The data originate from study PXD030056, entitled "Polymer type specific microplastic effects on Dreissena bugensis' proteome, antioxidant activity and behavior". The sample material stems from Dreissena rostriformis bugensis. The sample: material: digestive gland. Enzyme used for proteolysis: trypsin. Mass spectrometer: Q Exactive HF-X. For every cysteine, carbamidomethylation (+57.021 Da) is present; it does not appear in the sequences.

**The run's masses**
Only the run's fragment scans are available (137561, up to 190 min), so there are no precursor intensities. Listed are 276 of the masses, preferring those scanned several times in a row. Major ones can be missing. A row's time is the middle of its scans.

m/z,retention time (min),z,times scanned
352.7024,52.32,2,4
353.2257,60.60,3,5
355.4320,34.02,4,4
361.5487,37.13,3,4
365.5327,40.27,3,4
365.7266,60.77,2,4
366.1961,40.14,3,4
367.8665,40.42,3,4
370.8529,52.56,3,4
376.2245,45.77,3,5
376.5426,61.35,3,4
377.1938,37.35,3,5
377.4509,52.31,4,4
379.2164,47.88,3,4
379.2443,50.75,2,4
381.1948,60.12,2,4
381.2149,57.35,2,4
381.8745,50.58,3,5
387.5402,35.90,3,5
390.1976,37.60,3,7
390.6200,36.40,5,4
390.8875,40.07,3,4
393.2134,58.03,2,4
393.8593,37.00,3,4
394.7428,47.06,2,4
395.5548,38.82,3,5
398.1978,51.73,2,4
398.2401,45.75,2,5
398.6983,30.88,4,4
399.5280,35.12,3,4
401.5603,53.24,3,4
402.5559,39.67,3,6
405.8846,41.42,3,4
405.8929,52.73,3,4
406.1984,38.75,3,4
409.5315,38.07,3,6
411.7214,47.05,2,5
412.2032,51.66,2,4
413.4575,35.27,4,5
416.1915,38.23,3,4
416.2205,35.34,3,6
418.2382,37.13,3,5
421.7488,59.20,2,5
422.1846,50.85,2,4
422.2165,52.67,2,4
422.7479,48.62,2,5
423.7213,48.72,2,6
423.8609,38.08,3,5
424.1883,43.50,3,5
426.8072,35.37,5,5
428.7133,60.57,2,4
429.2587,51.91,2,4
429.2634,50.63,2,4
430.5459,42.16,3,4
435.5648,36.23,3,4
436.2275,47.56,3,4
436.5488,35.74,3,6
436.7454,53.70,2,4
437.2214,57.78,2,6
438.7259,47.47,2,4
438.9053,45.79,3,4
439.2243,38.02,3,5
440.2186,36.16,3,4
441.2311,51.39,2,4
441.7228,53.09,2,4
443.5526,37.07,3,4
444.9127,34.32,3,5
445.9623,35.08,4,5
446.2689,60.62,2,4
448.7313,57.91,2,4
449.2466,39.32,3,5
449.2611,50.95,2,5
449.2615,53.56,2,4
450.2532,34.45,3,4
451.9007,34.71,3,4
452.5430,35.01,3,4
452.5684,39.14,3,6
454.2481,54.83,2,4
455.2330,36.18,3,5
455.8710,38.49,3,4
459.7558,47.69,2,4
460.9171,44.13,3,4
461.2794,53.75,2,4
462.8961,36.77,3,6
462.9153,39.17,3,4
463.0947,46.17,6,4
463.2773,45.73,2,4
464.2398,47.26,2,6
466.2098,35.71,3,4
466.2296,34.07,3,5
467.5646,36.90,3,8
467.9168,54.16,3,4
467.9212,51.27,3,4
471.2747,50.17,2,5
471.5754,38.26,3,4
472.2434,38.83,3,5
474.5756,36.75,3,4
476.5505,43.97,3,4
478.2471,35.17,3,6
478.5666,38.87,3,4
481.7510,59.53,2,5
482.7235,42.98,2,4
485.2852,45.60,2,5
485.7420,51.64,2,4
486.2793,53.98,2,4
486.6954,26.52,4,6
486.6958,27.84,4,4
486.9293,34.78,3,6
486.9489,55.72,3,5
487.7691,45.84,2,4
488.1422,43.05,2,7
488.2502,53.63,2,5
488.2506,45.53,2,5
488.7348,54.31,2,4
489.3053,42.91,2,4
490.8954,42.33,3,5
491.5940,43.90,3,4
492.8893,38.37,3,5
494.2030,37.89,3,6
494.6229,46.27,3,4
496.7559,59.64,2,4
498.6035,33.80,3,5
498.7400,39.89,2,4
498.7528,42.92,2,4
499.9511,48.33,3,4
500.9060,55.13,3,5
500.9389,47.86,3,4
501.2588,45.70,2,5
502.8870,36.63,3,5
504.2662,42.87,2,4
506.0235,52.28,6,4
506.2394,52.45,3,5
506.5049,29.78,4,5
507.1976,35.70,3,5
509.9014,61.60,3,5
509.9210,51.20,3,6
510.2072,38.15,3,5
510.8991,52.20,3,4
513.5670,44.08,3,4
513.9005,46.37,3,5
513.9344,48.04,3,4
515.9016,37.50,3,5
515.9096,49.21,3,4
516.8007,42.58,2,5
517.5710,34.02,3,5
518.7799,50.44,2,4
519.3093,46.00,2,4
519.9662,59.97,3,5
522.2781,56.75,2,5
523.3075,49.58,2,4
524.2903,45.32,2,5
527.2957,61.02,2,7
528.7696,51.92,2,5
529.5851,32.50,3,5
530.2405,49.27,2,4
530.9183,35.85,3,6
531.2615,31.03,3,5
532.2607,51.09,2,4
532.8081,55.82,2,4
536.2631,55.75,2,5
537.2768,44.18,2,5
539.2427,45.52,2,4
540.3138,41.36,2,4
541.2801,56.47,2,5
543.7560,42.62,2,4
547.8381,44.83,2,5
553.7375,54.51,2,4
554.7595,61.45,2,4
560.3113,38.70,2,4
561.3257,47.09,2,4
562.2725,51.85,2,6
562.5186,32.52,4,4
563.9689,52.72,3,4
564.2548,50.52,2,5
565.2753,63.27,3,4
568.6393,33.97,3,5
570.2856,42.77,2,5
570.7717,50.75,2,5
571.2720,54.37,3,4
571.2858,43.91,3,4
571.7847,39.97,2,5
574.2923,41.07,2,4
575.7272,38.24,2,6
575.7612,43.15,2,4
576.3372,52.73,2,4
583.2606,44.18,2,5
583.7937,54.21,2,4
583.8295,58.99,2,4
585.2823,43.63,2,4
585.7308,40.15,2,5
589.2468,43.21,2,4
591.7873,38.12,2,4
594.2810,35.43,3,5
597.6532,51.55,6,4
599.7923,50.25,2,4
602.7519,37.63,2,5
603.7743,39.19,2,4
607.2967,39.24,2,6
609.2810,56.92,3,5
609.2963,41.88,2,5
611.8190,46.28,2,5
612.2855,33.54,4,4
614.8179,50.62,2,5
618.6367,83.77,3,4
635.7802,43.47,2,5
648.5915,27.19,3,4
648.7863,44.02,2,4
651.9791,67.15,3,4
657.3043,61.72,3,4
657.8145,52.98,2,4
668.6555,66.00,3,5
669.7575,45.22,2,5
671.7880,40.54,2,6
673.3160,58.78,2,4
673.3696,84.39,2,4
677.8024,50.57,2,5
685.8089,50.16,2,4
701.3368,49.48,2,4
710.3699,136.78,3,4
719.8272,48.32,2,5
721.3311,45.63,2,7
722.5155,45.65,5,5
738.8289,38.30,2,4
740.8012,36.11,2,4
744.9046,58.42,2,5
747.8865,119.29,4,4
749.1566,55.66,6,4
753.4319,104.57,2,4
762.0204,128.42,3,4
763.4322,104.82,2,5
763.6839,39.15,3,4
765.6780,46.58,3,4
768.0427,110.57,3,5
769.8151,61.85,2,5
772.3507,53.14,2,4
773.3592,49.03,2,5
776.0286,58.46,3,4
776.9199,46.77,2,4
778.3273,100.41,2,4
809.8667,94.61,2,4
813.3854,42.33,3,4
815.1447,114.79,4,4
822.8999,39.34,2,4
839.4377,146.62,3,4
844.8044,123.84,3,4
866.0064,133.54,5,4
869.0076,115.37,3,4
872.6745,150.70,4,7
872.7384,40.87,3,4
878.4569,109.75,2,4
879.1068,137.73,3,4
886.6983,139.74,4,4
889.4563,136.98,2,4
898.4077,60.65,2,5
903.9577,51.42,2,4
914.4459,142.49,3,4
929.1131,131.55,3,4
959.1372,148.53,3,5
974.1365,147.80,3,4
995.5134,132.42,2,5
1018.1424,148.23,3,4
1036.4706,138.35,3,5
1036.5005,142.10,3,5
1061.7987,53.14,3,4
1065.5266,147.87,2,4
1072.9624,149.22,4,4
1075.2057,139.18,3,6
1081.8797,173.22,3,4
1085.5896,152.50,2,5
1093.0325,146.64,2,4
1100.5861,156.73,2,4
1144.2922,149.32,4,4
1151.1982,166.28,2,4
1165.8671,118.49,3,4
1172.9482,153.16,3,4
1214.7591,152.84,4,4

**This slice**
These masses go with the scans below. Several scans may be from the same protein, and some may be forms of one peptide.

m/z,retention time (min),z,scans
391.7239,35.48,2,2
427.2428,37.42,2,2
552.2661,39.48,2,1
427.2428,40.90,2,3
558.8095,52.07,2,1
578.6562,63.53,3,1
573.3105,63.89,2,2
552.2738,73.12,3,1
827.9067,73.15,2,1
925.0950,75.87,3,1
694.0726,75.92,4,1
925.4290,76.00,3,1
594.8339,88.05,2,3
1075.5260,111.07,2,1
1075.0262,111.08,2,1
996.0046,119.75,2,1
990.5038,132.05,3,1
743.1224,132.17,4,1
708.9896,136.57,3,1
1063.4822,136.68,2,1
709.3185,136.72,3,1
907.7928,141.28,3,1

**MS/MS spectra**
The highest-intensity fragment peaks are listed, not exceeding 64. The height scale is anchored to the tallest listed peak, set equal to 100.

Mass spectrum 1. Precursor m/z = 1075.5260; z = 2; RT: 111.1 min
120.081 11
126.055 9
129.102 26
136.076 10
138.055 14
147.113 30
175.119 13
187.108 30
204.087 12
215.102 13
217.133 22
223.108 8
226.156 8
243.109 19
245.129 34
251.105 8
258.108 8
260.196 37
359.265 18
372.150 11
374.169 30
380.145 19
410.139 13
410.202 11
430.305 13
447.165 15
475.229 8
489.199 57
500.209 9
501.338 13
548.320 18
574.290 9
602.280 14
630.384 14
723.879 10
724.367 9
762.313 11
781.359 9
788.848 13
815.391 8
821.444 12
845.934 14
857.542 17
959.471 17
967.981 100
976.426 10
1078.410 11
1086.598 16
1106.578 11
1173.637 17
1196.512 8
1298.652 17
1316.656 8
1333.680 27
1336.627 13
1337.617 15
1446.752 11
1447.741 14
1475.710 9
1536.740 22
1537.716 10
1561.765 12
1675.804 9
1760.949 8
Proposed peptides:
#1 NQEQLSIDDAVDTTAPLYR via the M+1 peak [fairly confident, 90%]
From: Tumor susceptibility gene 101 protein (DPMN_044581, A0A9D4HWL2, Dreissena polymorpha)
Assigned peaks: y14+ = 1536.740, b2+ = 243.109, y4+ = 548.320, y1+ = 175.119, y12+ = 1336.627, y7+ = 821.444, y10+ = 1106.578, b3+ = 372.150, immonium Y = 136.076, b4+ = 500.209

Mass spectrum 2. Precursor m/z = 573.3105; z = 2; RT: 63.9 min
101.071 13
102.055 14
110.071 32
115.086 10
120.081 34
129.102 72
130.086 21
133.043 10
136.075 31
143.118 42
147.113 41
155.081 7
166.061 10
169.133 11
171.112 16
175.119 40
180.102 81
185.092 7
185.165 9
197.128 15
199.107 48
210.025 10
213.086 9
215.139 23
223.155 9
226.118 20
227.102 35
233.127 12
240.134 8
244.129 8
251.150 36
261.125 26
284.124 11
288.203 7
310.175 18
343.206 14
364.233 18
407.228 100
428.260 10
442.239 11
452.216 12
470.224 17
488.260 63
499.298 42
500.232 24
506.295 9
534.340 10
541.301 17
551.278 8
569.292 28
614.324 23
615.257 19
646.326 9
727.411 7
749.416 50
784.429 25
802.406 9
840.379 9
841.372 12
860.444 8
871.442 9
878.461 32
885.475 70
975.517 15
Proposed peptides:
#1 AVPEGSVVPYK [fairly confident, 95%]
From: Nicotinamide phosphoribosyltransferase (DPMN_130006, A0A9D4H6T9, Dreissena polymorpha)
Assigned peaks: y3+ = 407.228, y1-H2O+ = 129.102, y9++ = 488.260, y7+ = 749.416, a2+ = 143.118, y1+ = 147.113, y8+ = 878.461, immonium Y = 136.075, internal PEGSVV = 569.292, y1-NH3+ = 130.086, internal GSV-H2O = 226.118, y2+ = 310.175, internal PEGSV = 470.224, b2+ = 171.112, y9+ = 975.517, immonium E = 102.055, internal PEG = 284.124, y4+ = 506.295, internal GSV = 244.129, y8-H2O+ = 860.444

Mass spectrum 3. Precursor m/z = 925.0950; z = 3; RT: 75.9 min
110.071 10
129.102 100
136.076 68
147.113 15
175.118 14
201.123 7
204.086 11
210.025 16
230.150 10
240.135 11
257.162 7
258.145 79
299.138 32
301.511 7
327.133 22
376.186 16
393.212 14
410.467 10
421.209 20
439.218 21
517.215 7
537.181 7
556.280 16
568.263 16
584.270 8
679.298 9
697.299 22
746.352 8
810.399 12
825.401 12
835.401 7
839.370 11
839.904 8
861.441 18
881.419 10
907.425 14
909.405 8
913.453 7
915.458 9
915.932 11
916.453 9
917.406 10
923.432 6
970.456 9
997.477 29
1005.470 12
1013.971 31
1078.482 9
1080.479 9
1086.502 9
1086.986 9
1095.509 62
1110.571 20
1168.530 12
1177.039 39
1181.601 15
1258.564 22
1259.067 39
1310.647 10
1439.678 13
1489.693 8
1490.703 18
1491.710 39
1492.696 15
Proposed peptides:
#1 SGIYYYSDEQKEEALATKEEYEK [confident, 99%]
From: Mitochondrial peptide methionine sulfoxide reductase (DPMN_133216, A0A9D4FTX0, Dreissena polymorpha)
Assigned peaks: y1-H2O+ = 129.102, b3+ = 258.145, immonium Y = 136.076, y18++ = 1095.509, y20++ iso1 = 1259.067, y19++ = 1177.039, internal YY-CO = 299.138, y17++ = 1013.971, y8+ = 997.477, y5+ = 697.299, y20++ = 1258.564, internal YY = 327.133, y3+ = 439.218, b4+ = 421.209, y9+ = 1110.571, a5+ = 556.280, y4+ = 568.263, y10+ = 1181.601, y1+ = 147.113, a4+ = 393.212, y12+ = 1439.678, y17-NH3++ = 1005.470, y6+ = 825.401, y19-NH3++ = 1168.530, b3-H2O+ = 240.135, y11+ = 1310.647, a3+ = 230.150, y18-H2O++ = 1086.502, y18-NH3++ = 1086.986, y5-H2O+ = 679.298, y16++ = 970.456, y7-NH3+ = 909.405, b5+ = 584.270, y14-NH3++ = 839.904, internal QK = 257.162

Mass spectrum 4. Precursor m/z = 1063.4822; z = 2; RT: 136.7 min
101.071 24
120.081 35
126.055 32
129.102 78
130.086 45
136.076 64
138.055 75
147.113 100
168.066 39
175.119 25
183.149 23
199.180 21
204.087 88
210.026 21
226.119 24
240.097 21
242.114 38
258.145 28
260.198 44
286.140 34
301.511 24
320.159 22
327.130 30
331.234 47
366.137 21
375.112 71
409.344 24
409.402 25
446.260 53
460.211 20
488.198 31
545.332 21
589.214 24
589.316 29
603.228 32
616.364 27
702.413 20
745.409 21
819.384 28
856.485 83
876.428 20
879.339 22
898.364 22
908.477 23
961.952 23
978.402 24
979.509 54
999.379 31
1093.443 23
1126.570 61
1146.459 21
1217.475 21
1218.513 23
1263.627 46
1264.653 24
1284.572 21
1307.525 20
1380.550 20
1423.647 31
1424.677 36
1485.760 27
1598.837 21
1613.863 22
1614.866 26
Proposed peptides:
#1 SDGDIDVCHFAYEAVDALK via the M+1 peak [confident, 99%]
From: Phosphatase PP2A regulatory subunit A/Splicing factor 3B subunit 1-like HEAT repeat domain-containing protein (DPMN_058194, A0A9D4C1Q3, Dreissena polymorpha)
Assigned peaks: y1+ = 147.113, y1-H2O+ = 129.102, b4+ = 375.112, immonium Y = 136.076, y10+ = 1126.570, y9+ = 979.509, y4+ = 446.260, y3+ = 331.234, y11+ = 1263.627, y1-NH3+ = 130.086, y2+ = 260.198, immonium F = 120.081, internal GDI = 286.140, b6+ = 603.228, b5+ = 488.198, y12+ = 1423.647, b9+ = 999.379, y14++ = 819.384, y6+ = 616.364, y17++ = 961.952, y8+ = 908.477, b11+ = 1217.475, y5+ = 545.332, y7+ = 745.409, b10+ = 1146.459, b12+ = 1380.550

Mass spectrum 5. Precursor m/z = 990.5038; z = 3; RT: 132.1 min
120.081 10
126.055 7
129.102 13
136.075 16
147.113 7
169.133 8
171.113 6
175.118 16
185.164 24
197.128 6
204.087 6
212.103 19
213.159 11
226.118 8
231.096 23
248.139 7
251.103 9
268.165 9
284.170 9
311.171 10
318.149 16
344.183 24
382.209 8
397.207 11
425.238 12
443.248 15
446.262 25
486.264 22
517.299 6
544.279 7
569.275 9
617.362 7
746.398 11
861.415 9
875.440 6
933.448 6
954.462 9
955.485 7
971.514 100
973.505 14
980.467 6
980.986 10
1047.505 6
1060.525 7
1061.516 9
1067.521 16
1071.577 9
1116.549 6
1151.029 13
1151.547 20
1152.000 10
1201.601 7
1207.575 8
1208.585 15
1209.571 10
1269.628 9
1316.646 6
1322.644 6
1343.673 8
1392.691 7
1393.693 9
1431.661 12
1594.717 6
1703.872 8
Proposed peptides:
#1 IVTEILPVAEFYYAEDYHQQYLHK [fairly confident, 90%]
From: Mitochondrial peptide methionine sulfoxide reductase (DPMN_133216, A0A9D4FTX0, Dreissena polymorpha)
Assigned peaks: internal TEI = 344.183, a2+ = 185.164, immonium Y = 136.075, b4+ = 443.248, y18++ = 1151.029, y1-H2O+ = 129.102, y11+ = 1431.661, b4-H2O+ = 425.238, internal PVAE = 397.207, b2+ = 213.159, immonium F = 120.081, internal PVA = 268.165, y2+ = 284.170, y19++ = 1207.575, y1+ = 147.113, y8+ = 1116.549, y12+ = 1594.717

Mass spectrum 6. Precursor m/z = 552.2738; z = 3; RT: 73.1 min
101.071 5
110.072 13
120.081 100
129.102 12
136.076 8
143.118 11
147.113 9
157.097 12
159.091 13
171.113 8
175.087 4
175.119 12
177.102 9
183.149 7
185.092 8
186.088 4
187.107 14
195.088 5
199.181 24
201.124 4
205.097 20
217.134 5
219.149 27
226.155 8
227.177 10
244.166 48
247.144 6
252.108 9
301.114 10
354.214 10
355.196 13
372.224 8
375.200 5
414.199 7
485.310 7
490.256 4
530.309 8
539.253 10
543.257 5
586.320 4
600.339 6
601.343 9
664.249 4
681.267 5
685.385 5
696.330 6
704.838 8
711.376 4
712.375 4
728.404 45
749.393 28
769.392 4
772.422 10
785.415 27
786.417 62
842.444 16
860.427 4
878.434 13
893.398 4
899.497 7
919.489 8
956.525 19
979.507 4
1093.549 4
Proposed peptides:
#1 VFWENHNPTQLNR [confident, 99%]
From: Mitochondrial peptide methionine sulfoxide reductase (DPMN_133216, A0A9D4FTX0, Dreissena polymorpha)
Assigned peaks: immonium F = 120.081, y6+ = 728.404, a2+ = 219.149, y7+ = 842.444, immonium W = 159.091, immonium H = 110.072, y1+ = 175.119, y11++ = 704.838, y4+ = 530.309, y11-NH3++ = 696.330, b2+ = 247.144, immonium Q = 101.071, y8++ = 490.256, y6-NH3+ = 711.376, y9+ = 1093.549, y8+ = 979.507

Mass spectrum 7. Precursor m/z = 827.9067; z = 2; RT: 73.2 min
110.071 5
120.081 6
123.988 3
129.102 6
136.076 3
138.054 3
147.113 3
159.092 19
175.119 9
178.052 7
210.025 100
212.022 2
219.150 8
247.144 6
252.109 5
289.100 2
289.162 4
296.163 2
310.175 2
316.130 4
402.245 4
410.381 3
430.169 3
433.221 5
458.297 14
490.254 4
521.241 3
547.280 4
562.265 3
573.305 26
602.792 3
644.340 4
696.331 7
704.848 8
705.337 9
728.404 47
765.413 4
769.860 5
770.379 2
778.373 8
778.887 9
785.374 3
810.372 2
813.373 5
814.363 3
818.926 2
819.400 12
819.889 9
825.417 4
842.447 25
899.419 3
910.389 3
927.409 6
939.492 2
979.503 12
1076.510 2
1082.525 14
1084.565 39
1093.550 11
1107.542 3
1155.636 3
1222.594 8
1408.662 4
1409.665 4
Same neutral mass as scan 6, in a different charge state and at about the same time. Recurring here: that scan's b2+, y1+, y6+, y7+, y8+, y8++, y9+ and y11++.
Proposed peptides:
#1 VFWENHNPTQLNR [confident, 99%]
From: Mitochondrial peptide methionine sulfoxide reductase (DPMN_133216, A0A9D4FTX0, Dreissena polymorpha)
Assigned peaks: y6+ = 728.404, y7+ = 842.447, immonium W = 159.092, y8+ = 979.503, parent-NH3++ = 819.400, y9+ = 1093.550, y1+ = 175.119, y10+ = 1222.594, a2+ = 219.150, y12++ = 778.373, y11++ = 704.848, y11-NH3++ = 696.331, b2+ = 247.144, b7+ = 927.409, immonium F = 120.081, internal NH = 252.109, b6+ = 813.373, immonium H = 110.071, y12-NH3++ = 769.860, b3+ = 433.221, y2+ = 289.162, y11+ iso1 = 1409.665, internal WE = 316.130, y8++ = 490.254, y9++ = 547.280, y3+ = 402.245, y7-NH3+ = 825.417, y11+ = 1408.662, a6+ = 785.374, a7+ = 899.419, y10-H2O++ = 602.792, b4+ = 562.265, internal WEN = 430.169, b7-NH3+ = 910.389, y9-NH3+ = 1076.510

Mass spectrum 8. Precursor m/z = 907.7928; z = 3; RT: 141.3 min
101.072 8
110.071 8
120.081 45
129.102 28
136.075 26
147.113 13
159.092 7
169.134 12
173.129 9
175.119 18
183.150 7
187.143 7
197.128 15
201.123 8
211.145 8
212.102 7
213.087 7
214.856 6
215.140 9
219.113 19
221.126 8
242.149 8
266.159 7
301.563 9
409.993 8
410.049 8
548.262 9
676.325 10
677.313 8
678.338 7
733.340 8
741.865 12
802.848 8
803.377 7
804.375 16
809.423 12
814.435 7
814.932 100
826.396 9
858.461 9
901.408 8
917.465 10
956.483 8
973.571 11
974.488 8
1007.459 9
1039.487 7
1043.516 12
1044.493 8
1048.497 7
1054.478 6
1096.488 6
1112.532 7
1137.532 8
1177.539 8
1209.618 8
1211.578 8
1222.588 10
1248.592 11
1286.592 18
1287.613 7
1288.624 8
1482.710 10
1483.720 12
Proposed peptides:
#1 KLAILGEQYEQSIAEMLQQQNMR [fairly confident, 90%]
From: non-specific serine/threonine protein kinase (DPMN_000792, A0A9D4MJP6, Dreissena polymorpha)
Assigned peaks: immonium Y = 136.075, y1+ = 175.119, y6+ = 804.375, y10+ = 1248.592, y5+ = 676.325, y7+ = 917.465, y4+ = 548.262, y9+ = 1177.539, immonium Q = 101.072, y22-NH3++ = 1288.624, y8+ = 1048.497, y17-H2O++ = 1054.478

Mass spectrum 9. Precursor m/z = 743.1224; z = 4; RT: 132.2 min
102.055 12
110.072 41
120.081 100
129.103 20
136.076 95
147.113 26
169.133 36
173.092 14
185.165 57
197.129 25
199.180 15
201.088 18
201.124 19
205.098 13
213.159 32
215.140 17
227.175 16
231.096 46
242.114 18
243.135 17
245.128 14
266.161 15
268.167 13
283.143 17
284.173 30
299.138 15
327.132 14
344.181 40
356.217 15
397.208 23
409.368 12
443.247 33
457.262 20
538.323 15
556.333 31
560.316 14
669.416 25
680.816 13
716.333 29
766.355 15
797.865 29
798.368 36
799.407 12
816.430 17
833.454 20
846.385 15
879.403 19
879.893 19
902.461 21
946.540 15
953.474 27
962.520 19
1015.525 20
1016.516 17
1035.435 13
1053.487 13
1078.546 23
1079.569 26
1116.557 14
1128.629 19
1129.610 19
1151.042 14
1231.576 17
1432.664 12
The same neutral mass as scan 5, at another charge and at about the same time. Shared peaks include that scan's b2+, b4+, y1+, y2+, y8+ and y18++.
Proposed peptides:
#1 IVTEILPVAEFYYAEDYHQQYLHK [confident, 99%]
From: Mitochondrial peptide methionine sulfoxide reductase (DPMN_133216, A0A9D4FTX0, Dreissena polymorpha)
Assigned peaks: immonium F = 120.081, immonium Y = 136.076, a2+ = 185.165, internal TE = 231.096, immonium H = 110.072, internal TEI = 344.181, y12++ iso1 = 798.368, internal PV-CO = 169.133, b4+ = 443.247, b2+ = 213.159, b5+ = 556.333, y2+ = 284.173, y12++ = 797.865, y11++ = 716.333, y1+ = 147.113, internal PV = 197.129, b6+ = 669.416, internal PVAE = 397.208, y1-H2O+ = 129.103, internal TEIL = 457.262, y13++ = 879.403, internal VT = 201.124, internal AE = 201.088, internal EI = 243.135, y9+ = 1231.576, y6+ = 816.430, internal EI-CO = 215.140, internal IL = 227.175, internal YY-CO = 299.138, b5-H2O+ = 538.323, internal IL-CO = 199.180, internal EIL = 356.217, y2-H2O+ = 266.161, y18++ = 1151.042, y4+ = 560.316, internal AE-CO = 173.092, internal YY = 327.132, y8+ = 1116.557, y10++ = 680.816, internal PVA = 268.167, y6-NH3+ = 799.407, immonium E = 102.055

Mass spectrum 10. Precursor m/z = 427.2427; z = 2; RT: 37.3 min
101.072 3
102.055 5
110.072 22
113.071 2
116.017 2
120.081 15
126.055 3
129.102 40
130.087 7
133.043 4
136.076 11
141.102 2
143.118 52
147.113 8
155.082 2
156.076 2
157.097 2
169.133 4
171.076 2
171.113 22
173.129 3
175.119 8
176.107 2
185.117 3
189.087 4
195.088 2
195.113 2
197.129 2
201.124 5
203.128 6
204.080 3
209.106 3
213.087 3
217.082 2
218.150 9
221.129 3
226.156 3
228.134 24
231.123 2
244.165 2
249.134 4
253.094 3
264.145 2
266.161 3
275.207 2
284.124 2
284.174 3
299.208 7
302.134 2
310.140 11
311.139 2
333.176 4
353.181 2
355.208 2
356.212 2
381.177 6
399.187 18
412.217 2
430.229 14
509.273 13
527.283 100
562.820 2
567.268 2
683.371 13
Proposed peptides:
#1 AVGVPPDAK [confident, 99%]
From: Uncharacterized protein (DPMN_088268, A0A9D4KUQ6, Dreissena polymorpha)
Assigned peaks: y5+ = 527.283, a2+ = 143.118, y1-H2O+ = 129.102, b3+ = 228.134, b2+ = 171.113, y4+ = 430.229, y5-H2O+ = 509.273, y7+ = 683.371, internal PPD = 310.140, y2+ = 218.150, y1+ = 147.113, y1-NH3+ = 130.087, internal PPDA = 381.177, y2-NH3+ = 201.124, internal VP-CO = 169.133, y3+ = 333.176, internal PD = 213.087, y5++ = 264.145, internal VP = 197.129, internal PDA = 284.124, y4-H2O+ = 412.217, internal VG = 157.097, internal PP = 195.113

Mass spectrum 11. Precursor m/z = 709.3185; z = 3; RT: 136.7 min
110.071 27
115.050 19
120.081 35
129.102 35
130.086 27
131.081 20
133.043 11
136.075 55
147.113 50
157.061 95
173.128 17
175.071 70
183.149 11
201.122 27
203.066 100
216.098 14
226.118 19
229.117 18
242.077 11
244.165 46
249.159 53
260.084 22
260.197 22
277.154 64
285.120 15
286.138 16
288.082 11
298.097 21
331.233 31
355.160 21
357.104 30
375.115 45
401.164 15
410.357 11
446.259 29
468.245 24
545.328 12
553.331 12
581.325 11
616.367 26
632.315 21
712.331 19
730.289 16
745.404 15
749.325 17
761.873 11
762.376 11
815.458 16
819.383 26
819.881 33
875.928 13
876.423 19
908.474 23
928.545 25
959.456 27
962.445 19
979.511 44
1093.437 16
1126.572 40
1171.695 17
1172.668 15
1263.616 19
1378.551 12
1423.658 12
Proposed peptides:
#1 SDGDIDVCHFAYEAVDALK via the M+1 peak [fairly confident, 90%]
From: Phosphatase PP2A regulatory subunit A/Splicing factor 3B subunit 1-like HEAT repeat domain-containing protein (DPMN_058194, A0A9D4C1Q3, Dreissena polymorpha)
Assigned peaks: b2+ = 203.066, a2+ = 175.071, immonium Y = 136.075, y1+ = 147.113, b4+ = 375.115, y9+ = 979.511, y10+ = 1126.572, immonium F = 120.081, y1-H2O+ = 129.102, y14++ iso1 = 819.881, y3+ = 331.233, b4-H2O+ = 357.104, y4+ = 446.259, immonium H = 110.071, internal DI-CO = 201.122, y1-NH3+ = 130.086, y14++ = 819.383, y6+ = 616.367, y8+ = 908.474, y2+ = 260.197, b3+ = 260.084, internal CH = 298.097, y11++ = 632.315, y11+ = 1263.616, y15++ iso1 = 876.423, y12++ = 712.331, internal DI = 229.117, internal GDI = 286.138, internal DGDI = 401.164, y7+ = 745.404, y15++ = 875.928, y12+ = 1423.658, y5+ = 545.328, internal DGD = 288.082, immonium C(cam) = 133.043, b3-H2O+ = 242.077, y13++ iso1 = 762.376, y13++ = 761.873

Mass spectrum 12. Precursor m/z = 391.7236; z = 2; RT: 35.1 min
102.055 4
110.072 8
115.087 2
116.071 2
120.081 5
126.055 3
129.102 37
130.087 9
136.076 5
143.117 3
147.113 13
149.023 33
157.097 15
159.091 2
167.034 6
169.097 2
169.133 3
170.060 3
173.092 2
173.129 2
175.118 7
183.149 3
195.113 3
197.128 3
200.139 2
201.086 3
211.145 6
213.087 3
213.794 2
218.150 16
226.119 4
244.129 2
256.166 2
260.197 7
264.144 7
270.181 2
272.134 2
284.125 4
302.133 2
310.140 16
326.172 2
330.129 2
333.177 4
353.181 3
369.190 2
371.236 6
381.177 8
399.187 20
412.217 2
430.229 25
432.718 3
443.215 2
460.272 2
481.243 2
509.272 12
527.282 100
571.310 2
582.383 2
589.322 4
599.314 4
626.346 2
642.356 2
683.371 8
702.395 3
Compared with scan 10, the neutral mass is about 71.04 Da lighter. The peaks in common include that scan's y1+, y2+, y3+, y4+, y5+, y5++ and y7+. Moved by the same mass: scan 10's b3+ to 157.097 (b2+ here).
Proposed peptides:
#1 VGVPPDAK [confident, 99%]
From: Uncharacterized protein (DPMN_088268, A0A9D4KUQ6, Dreissena polymorpha)
Assigned peaks: y5+ = 527.282, a2+ = 129.102, y4+ = 430.229, y2+ = 218.150, internal PPD = 310.140, b2+ = 157.097, y1+ = 147.113, y5-H2O+ = 509.272, y1-NH3+ = 130.087, y7+ = 683.371, internal PPDA = 381.177, y5++ = 264.144, y3+ = 333.177, internal PDA = 284.125, internal PD = 213.087, internal VP = 197.128, internal VP-CO = 169.133, internal PP = 195.113, b3+ = 256.166, y6+ = 626.346, y2-H2O+ = 200.139, y4-H2O+ = 412.217

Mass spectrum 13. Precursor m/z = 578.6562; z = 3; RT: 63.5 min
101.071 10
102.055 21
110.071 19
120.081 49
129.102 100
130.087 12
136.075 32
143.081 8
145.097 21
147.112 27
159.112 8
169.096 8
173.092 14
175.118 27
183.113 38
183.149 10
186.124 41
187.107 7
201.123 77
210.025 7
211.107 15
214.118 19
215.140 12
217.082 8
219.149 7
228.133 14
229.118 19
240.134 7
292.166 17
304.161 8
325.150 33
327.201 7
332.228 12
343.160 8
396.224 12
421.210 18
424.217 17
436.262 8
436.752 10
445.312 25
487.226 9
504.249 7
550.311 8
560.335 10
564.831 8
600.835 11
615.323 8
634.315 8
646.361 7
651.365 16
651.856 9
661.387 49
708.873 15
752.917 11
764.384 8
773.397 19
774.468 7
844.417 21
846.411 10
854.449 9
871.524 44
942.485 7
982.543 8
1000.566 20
Proposed peptides:
#1 EVNVYKEPITDLGKK via the M+1 peak [confident, 99%]
From: Nicotinamide phosphoribosyltransferase (DPMN_130006, A0A9D4H6T9, Dreissena polymorpha)
Assigned peaks: y1-H2O+ = 129.102, a2+ = 201.123, y6+ = 661.387, y8+ = 871.524, internal GK = 186.124, b3-H2O+ = 325.150, immonium Y = 136.075, y1+ = 147.112, y4+ = 445.312, a1+ = 102.055, b7-H2O+ = 844.417, y9+ = 1000.566, internal VN = 214.118, b2+ = 229.118, internal YKE = 421.210, internal YK = 292.166, b4-H2O+ = 424.217, b2-H2O+ = 211.107, internal IT = 215.140, y1-NH3+ = 130.087, y3+ = 332.228, y13++ = 752.917, y5+ = 560.335, b3+ = 343.160, y8++ = 436.262, y10++ = 564.831, y9-H2O+ = 982.543, internal TD = 217.082, y7+ = 774.468, y11++ = 646.361

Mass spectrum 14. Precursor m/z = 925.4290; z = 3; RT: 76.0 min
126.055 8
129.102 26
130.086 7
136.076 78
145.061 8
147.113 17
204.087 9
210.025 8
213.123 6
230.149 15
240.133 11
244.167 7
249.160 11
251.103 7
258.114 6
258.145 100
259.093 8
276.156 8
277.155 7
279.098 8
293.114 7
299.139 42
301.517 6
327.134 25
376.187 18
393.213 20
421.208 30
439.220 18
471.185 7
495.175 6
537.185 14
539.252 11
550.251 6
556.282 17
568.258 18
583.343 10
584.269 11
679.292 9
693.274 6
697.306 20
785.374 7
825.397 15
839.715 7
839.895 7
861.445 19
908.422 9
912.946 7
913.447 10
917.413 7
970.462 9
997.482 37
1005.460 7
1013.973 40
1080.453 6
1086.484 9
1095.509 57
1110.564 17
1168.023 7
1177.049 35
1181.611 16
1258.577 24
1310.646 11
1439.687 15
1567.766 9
Proposed peptides:
#1 SGIYYYSDEQKEEALATKEEYEK via the M+1 peak [confident, 99%]
From: Mitochondrial peptide methionine sulfoxide reductase (DPMN_133216, A0A9D4FTX0, Dreissena polymorpha)
Assigned peaks: b3+ = 258.145, immonium Y = 136.076, y18++ = 1095.509, internal YY-CO = 299.139, y17++ = 1013.973, y8+ = 997.482, y19++ = 1177.049, b4+ = 421.208, y1-H2O+ = 129.102, internal YY = 327.134, y20++ = 1258.577, a4+ = 393.213, y5+ = 697.306, y4+ = 568.258, y3+ = 439.220, y1+ = 147.113, y9+ = 1110.564, y10+ = 1181.611, y6+ = 825.397, a3+ = 230.149, y12+ = 1439.687, y11+ = 1310.646, internal IY-CO = 249.160, b3-H2O+ = 240.133, b5+ = 584.269, y15++ iso1 = 913.447, y16++ = 970.462, y13+ = 1567.766, y5-H2O+ = 679.292, b2+ = 145.061, y2+ = 276.156, internal EE = 259.093, internal IY = 277.155, y1-NH3+ = 130.086, internal YS = 251.103, y15++ = 912.946, internal EY = 293.114, y17-NH3++ = 1005.460, b20++ = 1168.023, y4-H2O+ = 550.251, internal YSDE = 495.175

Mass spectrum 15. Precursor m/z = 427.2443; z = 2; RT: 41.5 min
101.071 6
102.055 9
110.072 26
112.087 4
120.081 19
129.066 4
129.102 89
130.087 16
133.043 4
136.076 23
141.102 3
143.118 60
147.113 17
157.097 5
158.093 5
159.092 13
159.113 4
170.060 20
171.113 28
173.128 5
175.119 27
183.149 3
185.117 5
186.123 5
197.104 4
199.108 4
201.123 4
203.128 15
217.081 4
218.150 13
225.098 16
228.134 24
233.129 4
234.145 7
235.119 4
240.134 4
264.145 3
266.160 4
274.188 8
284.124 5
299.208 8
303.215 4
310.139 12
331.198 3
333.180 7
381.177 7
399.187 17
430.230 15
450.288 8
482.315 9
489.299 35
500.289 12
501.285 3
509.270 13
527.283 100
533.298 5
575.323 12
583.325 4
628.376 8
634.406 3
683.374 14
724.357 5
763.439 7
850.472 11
The same precursor as scan 10, but 4 min later. The peaks in common include scan 10's b3+, y1+, y2+, y3+, y4+, y5+, y5++ and y7+.
Proposed peptides:
#1 AVGVPPDAK [confident, 99%]
From: Uncharacterized protein (DPMN_088268, A0A9D4KUQ6, Dreissena polymorpha)
Assigned peaks: y5+ = 527.283, y1-H2O+ = 129.102, a2+ = 143.118, b2+ = 171.113, b3+ = 228.134, y1+ = 147.113, y1-NH3+ = 130.087, y4+ = 430.230, y7+ = 683.374, y5-H2O+ = 509.270, y2+ = 218.150, internal PPD = 310.139, y3+ = 333.180, internal PPDA = 381.177, internal PDA = 284.124, y2-NH3+ = 201.123, y5++ = 264.145

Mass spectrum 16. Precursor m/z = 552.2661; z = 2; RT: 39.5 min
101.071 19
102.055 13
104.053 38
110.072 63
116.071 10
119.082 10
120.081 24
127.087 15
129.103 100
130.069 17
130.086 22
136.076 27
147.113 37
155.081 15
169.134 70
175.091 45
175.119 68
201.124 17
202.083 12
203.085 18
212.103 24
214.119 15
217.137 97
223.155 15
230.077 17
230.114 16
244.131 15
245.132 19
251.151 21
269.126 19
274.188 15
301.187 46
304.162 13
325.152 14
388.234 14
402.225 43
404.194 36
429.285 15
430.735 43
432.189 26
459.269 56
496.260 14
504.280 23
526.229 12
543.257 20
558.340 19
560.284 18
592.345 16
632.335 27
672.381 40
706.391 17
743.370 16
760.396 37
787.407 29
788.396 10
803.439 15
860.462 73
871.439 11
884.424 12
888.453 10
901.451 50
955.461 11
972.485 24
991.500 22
Proposed peptides:
#1 MANDNVANVR [confident, 99%]
From: Phosphatase PP2A regulatory subunit A/Splicing factor 3B subunit 1-like HEAT repeat domain-containing protein (DPMN_058194, A0A9D4C1Q3, Dreissena polymorpha)
Assigned peaks: y1+ = 175.119, y4+ = 459.269, y8+ = 901.451, a2+ = 175.091, y6+ = 672.381, immonium M = 104.053, y7+ = 787.407, y9+ = 972.485, y5+ = 558.340, b2+ = 203.085, y2+ = 274.188, y3+ = 388.234, y8-NH3+ = 884.424, y9-NH3+ = 955.461

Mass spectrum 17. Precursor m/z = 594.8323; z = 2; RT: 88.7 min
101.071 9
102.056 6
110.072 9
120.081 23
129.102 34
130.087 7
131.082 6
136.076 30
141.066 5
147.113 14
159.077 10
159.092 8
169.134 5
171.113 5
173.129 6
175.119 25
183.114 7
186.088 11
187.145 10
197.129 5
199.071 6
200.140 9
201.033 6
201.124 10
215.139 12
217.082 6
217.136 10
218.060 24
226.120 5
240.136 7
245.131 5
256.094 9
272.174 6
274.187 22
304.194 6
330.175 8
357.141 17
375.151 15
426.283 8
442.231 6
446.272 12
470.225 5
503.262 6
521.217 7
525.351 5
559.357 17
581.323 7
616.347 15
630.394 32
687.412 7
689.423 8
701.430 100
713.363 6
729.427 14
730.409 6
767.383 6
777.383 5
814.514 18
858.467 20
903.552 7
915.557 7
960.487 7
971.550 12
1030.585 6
Proposed peptides:
#1 GTDTIAAIVTAR [confident, 99%]
From: Nicotinamide phosphoribosyltransferase (DPMN_130006, A0A9D4H6T9, Dreissena polymorpha)
Assigned peaks: y7+ = 701.430, y6+ = 630.394, y1+ = 175.119, y8+ = 814.514, b4-H2O+ = 357.141, y5+ = 559.357, b4+ = 375.151, y4+ = 446.272, b2+ = 159.077, b3-H2O+ = 256.094, y3-NH3+ = 330.175, y9+ = 915.557, a2+ = 131.082, y10+ = 1030.585, b5-H2O+ = 470.225, b2-H2O+ = 141.066

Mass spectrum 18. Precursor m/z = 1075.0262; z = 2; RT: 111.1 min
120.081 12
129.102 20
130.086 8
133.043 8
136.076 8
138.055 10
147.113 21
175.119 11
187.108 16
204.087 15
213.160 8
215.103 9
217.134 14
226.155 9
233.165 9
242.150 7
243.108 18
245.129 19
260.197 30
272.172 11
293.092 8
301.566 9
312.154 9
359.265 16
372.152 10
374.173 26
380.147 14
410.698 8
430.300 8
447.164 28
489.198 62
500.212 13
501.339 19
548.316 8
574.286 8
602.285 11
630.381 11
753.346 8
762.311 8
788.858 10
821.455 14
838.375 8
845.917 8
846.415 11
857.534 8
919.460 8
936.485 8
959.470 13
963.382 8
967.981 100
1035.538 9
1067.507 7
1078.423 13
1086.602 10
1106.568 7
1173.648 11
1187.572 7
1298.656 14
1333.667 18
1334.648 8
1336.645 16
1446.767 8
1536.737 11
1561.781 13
Proposed peptides:
#1 NQEQLSIDDAVDTTAPLYR [confident, 99%]
From: Tumor susceptibility gene 101 protein (DPMN_044581, A0A9D4HWL2, Dreissena polymorpha)
Assigned peaks: b2+ = 243.108, y12+ = 1336.645, y7+ = 821.455, b4+ = 500.212, y14+ = 1536.737, y1+ = 175.119, b3+ = 372.152, y9+ = 1035.538, immonium Y = 136.076, y4+ = 548.316, y8-NH3+ = 919.460, y8+ = 936.485, y10+ = 1106.568

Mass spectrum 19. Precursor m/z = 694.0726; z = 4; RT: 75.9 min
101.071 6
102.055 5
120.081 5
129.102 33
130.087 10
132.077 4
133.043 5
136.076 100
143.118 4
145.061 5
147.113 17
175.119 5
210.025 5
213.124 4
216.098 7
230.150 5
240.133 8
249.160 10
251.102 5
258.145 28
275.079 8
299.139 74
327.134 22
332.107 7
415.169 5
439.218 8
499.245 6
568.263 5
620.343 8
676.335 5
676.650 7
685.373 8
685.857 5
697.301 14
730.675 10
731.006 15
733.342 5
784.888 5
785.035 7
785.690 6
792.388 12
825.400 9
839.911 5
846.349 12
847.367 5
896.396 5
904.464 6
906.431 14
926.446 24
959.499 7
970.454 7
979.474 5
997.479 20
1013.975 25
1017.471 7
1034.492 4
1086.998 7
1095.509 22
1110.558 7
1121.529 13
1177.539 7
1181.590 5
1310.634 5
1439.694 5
The same neutral mass as scan 3, in a different charge state and at about the same time. The peaks in common include that scan's y8+, y9+, y10+, y11+, y12+, y16++, y17++ and y18++.
Proposed peptides:
#1 SGIYYYSDEQKEEALATKEEYEK [confident, 99%]
From: Mitochondrial peptide methionine sulfoxide reductase (DPMN_133216, A0A9D4FTX0, Dreissena polymorpha)
Assigned peaks: immonium Y = 136.076, internal YY-CO = 299.139, y1-H2O+ = 129.102, b3+ = 258.145, y17++ = 1013.975, y7+ = 926.446, y18++ = 1095.509, internal YY = 327.134, y8+ = 997.479, y1+ = 147.113, y18+++ iso1 = 731.006, y5+ = 697.301, y1-NH3+ = 130.087, y18+++ = 730.675, y6+ = 825.400, y3+ = 439.218, b3-H2O+ = 240.133, y19+++ = 785.035, y18-NH3++ = 1086.998, internal SDE = 332.107, y16++ = 970.454, y9+ = 1110.558, immonium Q = 101.071, y8++ = 499.245, a3+ = 230.150, y14-NH3++ = 839.911, y11+ = 1310.634, y12+ = 1439.694, y4+ = 568.263, y8-H2O+ = 979.474, immonium E = 102.055, b2+ = 145.061, internal YS = 251.102, y10+ = 1181.590

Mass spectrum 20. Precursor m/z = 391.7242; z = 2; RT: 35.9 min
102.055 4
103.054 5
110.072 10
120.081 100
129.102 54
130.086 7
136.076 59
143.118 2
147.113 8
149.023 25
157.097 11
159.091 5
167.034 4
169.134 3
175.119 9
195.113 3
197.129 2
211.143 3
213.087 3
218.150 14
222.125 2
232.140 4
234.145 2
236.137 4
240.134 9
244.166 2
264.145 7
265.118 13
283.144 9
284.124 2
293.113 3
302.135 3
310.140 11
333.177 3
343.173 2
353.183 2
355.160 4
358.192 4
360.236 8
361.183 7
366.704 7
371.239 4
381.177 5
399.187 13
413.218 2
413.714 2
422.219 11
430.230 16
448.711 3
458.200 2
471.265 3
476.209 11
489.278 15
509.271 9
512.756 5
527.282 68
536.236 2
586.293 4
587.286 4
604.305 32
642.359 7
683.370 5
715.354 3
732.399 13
Same precursor as scan 12. Recurring here: scan 12's b2+, y1+, y2+, y3+, y4+, y5+, y5++ and y7+.
Proposed peptides:
#1 VGVPPDAK [confident, 99%]
From: Uncharacterized protein (DPMN_088268, A0A9D4KUQ6, Dreissena polymorpha)
Assigned peaks: y5+ = 527.282, a2+ = 129.102, y4+ = 430.230, y2+ = 218.150, b2+ = 157.097, internal PPD = 310.140, y5-H2O+ = 509.271, y1+ = 147.113, y5++ = 264.145, y1-NH3+ = 130.086, internal PPDA = 381.177, y7+ = 683.370, y3+ = 333.177, internal PDA = 284.124

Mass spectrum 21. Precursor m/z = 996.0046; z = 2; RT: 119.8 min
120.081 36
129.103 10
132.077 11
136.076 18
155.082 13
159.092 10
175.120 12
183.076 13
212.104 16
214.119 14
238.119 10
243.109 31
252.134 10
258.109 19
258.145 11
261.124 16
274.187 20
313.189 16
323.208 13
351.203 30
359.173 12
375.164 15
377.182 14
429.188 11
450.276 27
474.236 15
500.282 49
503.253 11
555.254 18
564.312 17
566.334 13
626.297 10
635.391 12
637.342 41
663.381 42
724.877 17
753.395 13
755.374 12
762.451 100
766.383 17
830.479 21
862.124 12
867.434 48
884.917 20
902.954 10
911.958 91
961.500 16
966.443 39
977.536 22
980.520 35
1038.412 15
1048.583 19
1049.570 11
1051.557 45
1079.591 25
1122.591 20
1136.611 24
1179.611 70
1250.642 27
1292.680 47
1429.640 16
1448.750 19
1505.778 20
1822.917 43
Proposed peptides:
#1 NQWSAENLAFGSGGALLQK [fairly confident, 90%]
From: Nicotinamide phosphoribosyltransferase (DPMN_130006, A0A9D4H6T9, Dreissena polymorpha)
Assigned peaks: immonium F = 120.081, b2+ = 243.109, y10+ = 977.536, y9+ = 830.479, y11+ = 1048.583, y2-NH3+ = 258.145, b3+ = 429.188, y1-H2O+ = 129.103, immonium W = 159.092

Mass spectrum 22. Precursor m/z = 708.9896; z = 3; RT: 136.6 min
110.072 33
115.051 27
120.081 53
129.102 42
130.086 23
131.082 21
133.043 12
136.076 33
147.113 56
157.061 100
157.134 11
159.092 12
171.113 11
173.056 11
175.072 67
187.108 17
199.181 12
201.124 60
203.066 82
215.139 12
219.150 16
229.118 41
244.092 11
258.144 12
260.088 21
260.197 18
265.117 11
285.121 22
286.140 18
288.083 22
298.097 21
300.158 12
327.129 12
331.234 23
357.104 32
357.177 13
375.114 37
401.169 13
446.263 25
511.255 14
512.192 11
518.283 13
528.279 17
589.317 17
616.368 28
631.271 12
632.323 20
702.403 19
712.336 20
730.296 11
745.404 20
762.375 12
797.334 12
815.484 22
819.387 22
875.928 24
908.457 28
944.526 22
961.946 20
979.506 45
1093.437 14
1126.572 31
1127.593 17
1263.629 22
Proposed peptides:
#1 SDGDIDVCHFAYEAVDALK [confident, 99%]
From: Phosphatase PP2A regulatory subunit A/Splicing factor 3B subunit 1-like HEAT repeat domain-containing protein (DPMN_058194, A0A9D4C1Q3, Dreissena polymorpha)
Assigned peaks: b2+ = 203.066, a2+ = 175.072, internal DI-CO = 201.124, y1+ = 147.113, immonium F = 120.081, y9+ = 979.506, y1-H2O+ = 129.102, internal DI = 229.118, b4+ = 375.114, immonium H = 110.072, immonium Y = 136.076, b4-H2O+ = 357.104, y10+ = 1126.572, y6+ = 616.368, y8+ = 908.457, y4+ = 446.263, y15++ = 875.928, y3+ = 331.234, y1-NH3+ = 130.086, internal DGD = 288.083, y11+ = 1263.629, y14++ = 819.387, b3+ = 260.088, internal CH = 298.097, y7+ = 745.404, y17++ = 961.946, y12++ = 712.336, y11++ = 632.323, internal GDI = 286.140, y2+ = 260.197, internal AVDA = 357.177, internal DGDI = 401.169, internal EAV = 300.158, immonium C(cam) = 133.043, internal AV = 171.113, internal DG = 173.056, internal DVCH = 512.192

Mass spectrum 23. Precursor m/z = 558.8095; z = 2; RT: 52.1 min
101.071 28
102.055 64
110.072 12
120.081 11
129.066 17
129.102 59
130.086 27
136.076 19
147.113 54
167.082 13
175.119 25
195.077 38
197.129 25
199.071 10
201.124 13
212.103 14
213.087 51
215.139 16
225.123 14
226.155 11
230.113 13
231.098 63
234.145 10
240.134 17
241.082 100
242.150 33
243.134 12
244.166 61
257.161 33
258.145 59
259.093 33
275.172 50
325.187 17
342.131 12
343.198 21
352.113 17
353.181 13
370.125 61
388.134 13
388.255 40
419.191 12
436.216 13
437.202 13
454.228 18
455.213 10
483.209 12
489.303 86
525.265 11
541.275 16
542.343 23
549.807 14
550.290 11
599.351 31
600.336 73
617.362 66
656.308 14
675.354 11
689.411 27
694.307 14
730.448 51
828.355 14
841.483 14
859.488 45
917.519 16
Proposed peptides:
#1 QADLFAARPK [fairly confident, 90%]
#2 TQLNPSSLQK via the M+1 peak [doubtful, 5%]
Different peptides fit this precursor.
From: Cytochrome P450 (DPMN_095456, A0A9D4L6I7, Dreissena polymorpha)
Assigned peaks, assuming the first: y2+ = 244.166, y1-H2O+ = 129.102, y1+ = 147.113, a1+ = 101.071, y1-NH3+ = 130.086, y6+ = 689.411, y5+ = 542.343, y8+ = 917.519, parent-H2O++ = 549.807, y2-H2O+ = 226.155, immonium F = 120.081

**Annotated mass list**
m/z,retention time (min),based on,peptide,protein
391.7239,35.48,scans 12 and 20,VGVPPDAK,Uncharacterized protein (A0A9D4KUQ6)
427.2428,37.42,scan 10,AVGVPPDAK,Uncharacterized protein (A0A9D4KUQ6)
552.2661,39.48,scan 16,MANDNVANVR,Phosphatase PP2A regulatory subunit A/Splicing factor 3B subunit 1-like HEAT repeat domain-containing protein (A0A9D4C1Q3)
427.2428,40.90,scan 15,AVGVPPDAK,Uncharacterized protein (A0A9D4KUQ6)
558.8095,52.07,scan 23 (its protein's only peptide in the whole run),QADLFAARPK,Cytochrome P450 (A0A9D4L6I7) (rests on one peptide)
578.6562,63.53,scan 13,EVNVYKEPITDLGKK via the M+1 peak,Nicotinamide phosphoribosyltransferase (A0A9D4H6T9)
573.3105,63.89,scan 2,AVPEGSVVPYK,Nicotinamide phosphoribosyltransferase (A0A9D4H6T9)
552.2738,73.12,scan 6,VFWENHNPTQLNR,Mitochondrial peptide methionine sulfoxide reductase (A0A9D4FTX0)
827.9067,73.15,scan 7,VFWENHNPTQLNR,Mitochondrial peptide methionine sulfoxide reductase (A0A9D4FTX0)
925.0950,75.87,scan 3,SGIYYYSDEQKEEALATKEEYEK,Mitochondrial peptide methionine sulfoxide reductase (A0A9D4FTX0)
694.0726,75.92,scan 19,SGIYYYSDEQKEEALATKEEYEK,Mitochondrial peptide methionine sulfoxide reductase (A0A9D4FTX0)
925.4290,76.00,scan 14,SGIYYYSDEQKEEALATKEEYEK via the M+1 peak,Mitochondrial peptide methionine sulfoxide reductase (A0A9D4FTX0)
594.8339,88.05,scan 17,GTDTIAAIVTAR,Nicotinamide phosphoribosyltransferase (A0A9D4H6T9)
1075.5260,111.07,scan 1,NQEQLSIDDAVDTTAPLYR via the M+1 peak,Tumor susceptibility gene 101 protein (A0A9D4HWL2)
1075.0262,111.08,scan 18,NQEQLSIDDAVDTTAPLYR,Tumor susceptibility gene 101 protein (A0A9D4HWL2)
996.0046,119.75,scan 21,NQWSAENLAFGSGGALLQK,Nicotinamide phosphoribosyltransferase (A0A9D4H6T9)
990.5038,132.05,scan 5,IVTEILPVAEFYYAEDYHQQYLHK,Mitochondrial peptide methionine sulfoxide reductase (A0A9D4FTX0)
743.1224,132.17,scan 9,IVTEILPVAEFYYAEDYHQQYLHK,Mitochondrial peptide methionine sulfoxide reductase (A0A9D4FTX0)
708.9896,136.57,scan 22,SDGDIDVCHFAYEAVDALK,Phosphatase PP2A regulatory subunit A/Splicing factor 3B subunit 1-like HEAT repeat domain-containing protein (A0A9D4C1Q3)
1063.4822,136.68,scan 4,SDGDIDVCHFAYEAVDALK via the M+1 peak,Phosphatase PP2A regulatory subunit A/Splicing factor 3B subunit 1-like HEAT repeat domain-containing protein (A0A9D4C1Q3)
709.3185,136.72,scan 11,SDGDIDVCHFAYEAVDALK via the M+1 peak,Phosphatase PP2A regulatory subunit A/Splicing factor 3B subunit 1-like HEAT repeat domain-containing protein (A0A9D4C1Q3)
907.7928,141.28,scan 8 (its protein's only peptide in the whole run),KLAILGEQYEQSIAEMLQQQNMR,non-specific serine/threonine protein kinase (A0A9D4MJP6) (rests on one peptide)

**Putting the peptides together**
- Scans 2, 13, 17 and 21: 4 peptides of Nicotinamide phosphoribosyltransferase (DPMN_130006, A0A9D4H6T9, Dreissena polymorpha). These scans cover residues 117-127, 216-227, 367-385 and 406-420 of its 484 residues.
- Scans 3, 5, 6, 7, 9, 14 and 19: 3 peptides of Mitochondrial peptide methionine sulfoxide reductase (DPMN_133216, A0A9D4FTX0, Dreissena polymorpha). These scans cover residues 133-145, 156-178 and 188-211 of its 242 residues.
- Scans 4, 11, 16 and 22: 2 peptides of Phosphatase PP2A regulatory subunit A/Splicing factor 3B subunit 1-like HEAT repeat domain-containing protein (DPMN_058194, A0A9D4C1Q3, Dreissena polymorpha). These scans cover residues 570-579 and 611-629 of its 631 residues.
- Scans 10, 12, 15 and 20: 2 peptides of Uncharacterized protein (DPMN_088268, A0A9D4KUQ6, Dreissena polymorpha). These scans cover residues 103-111 of its 192 residues.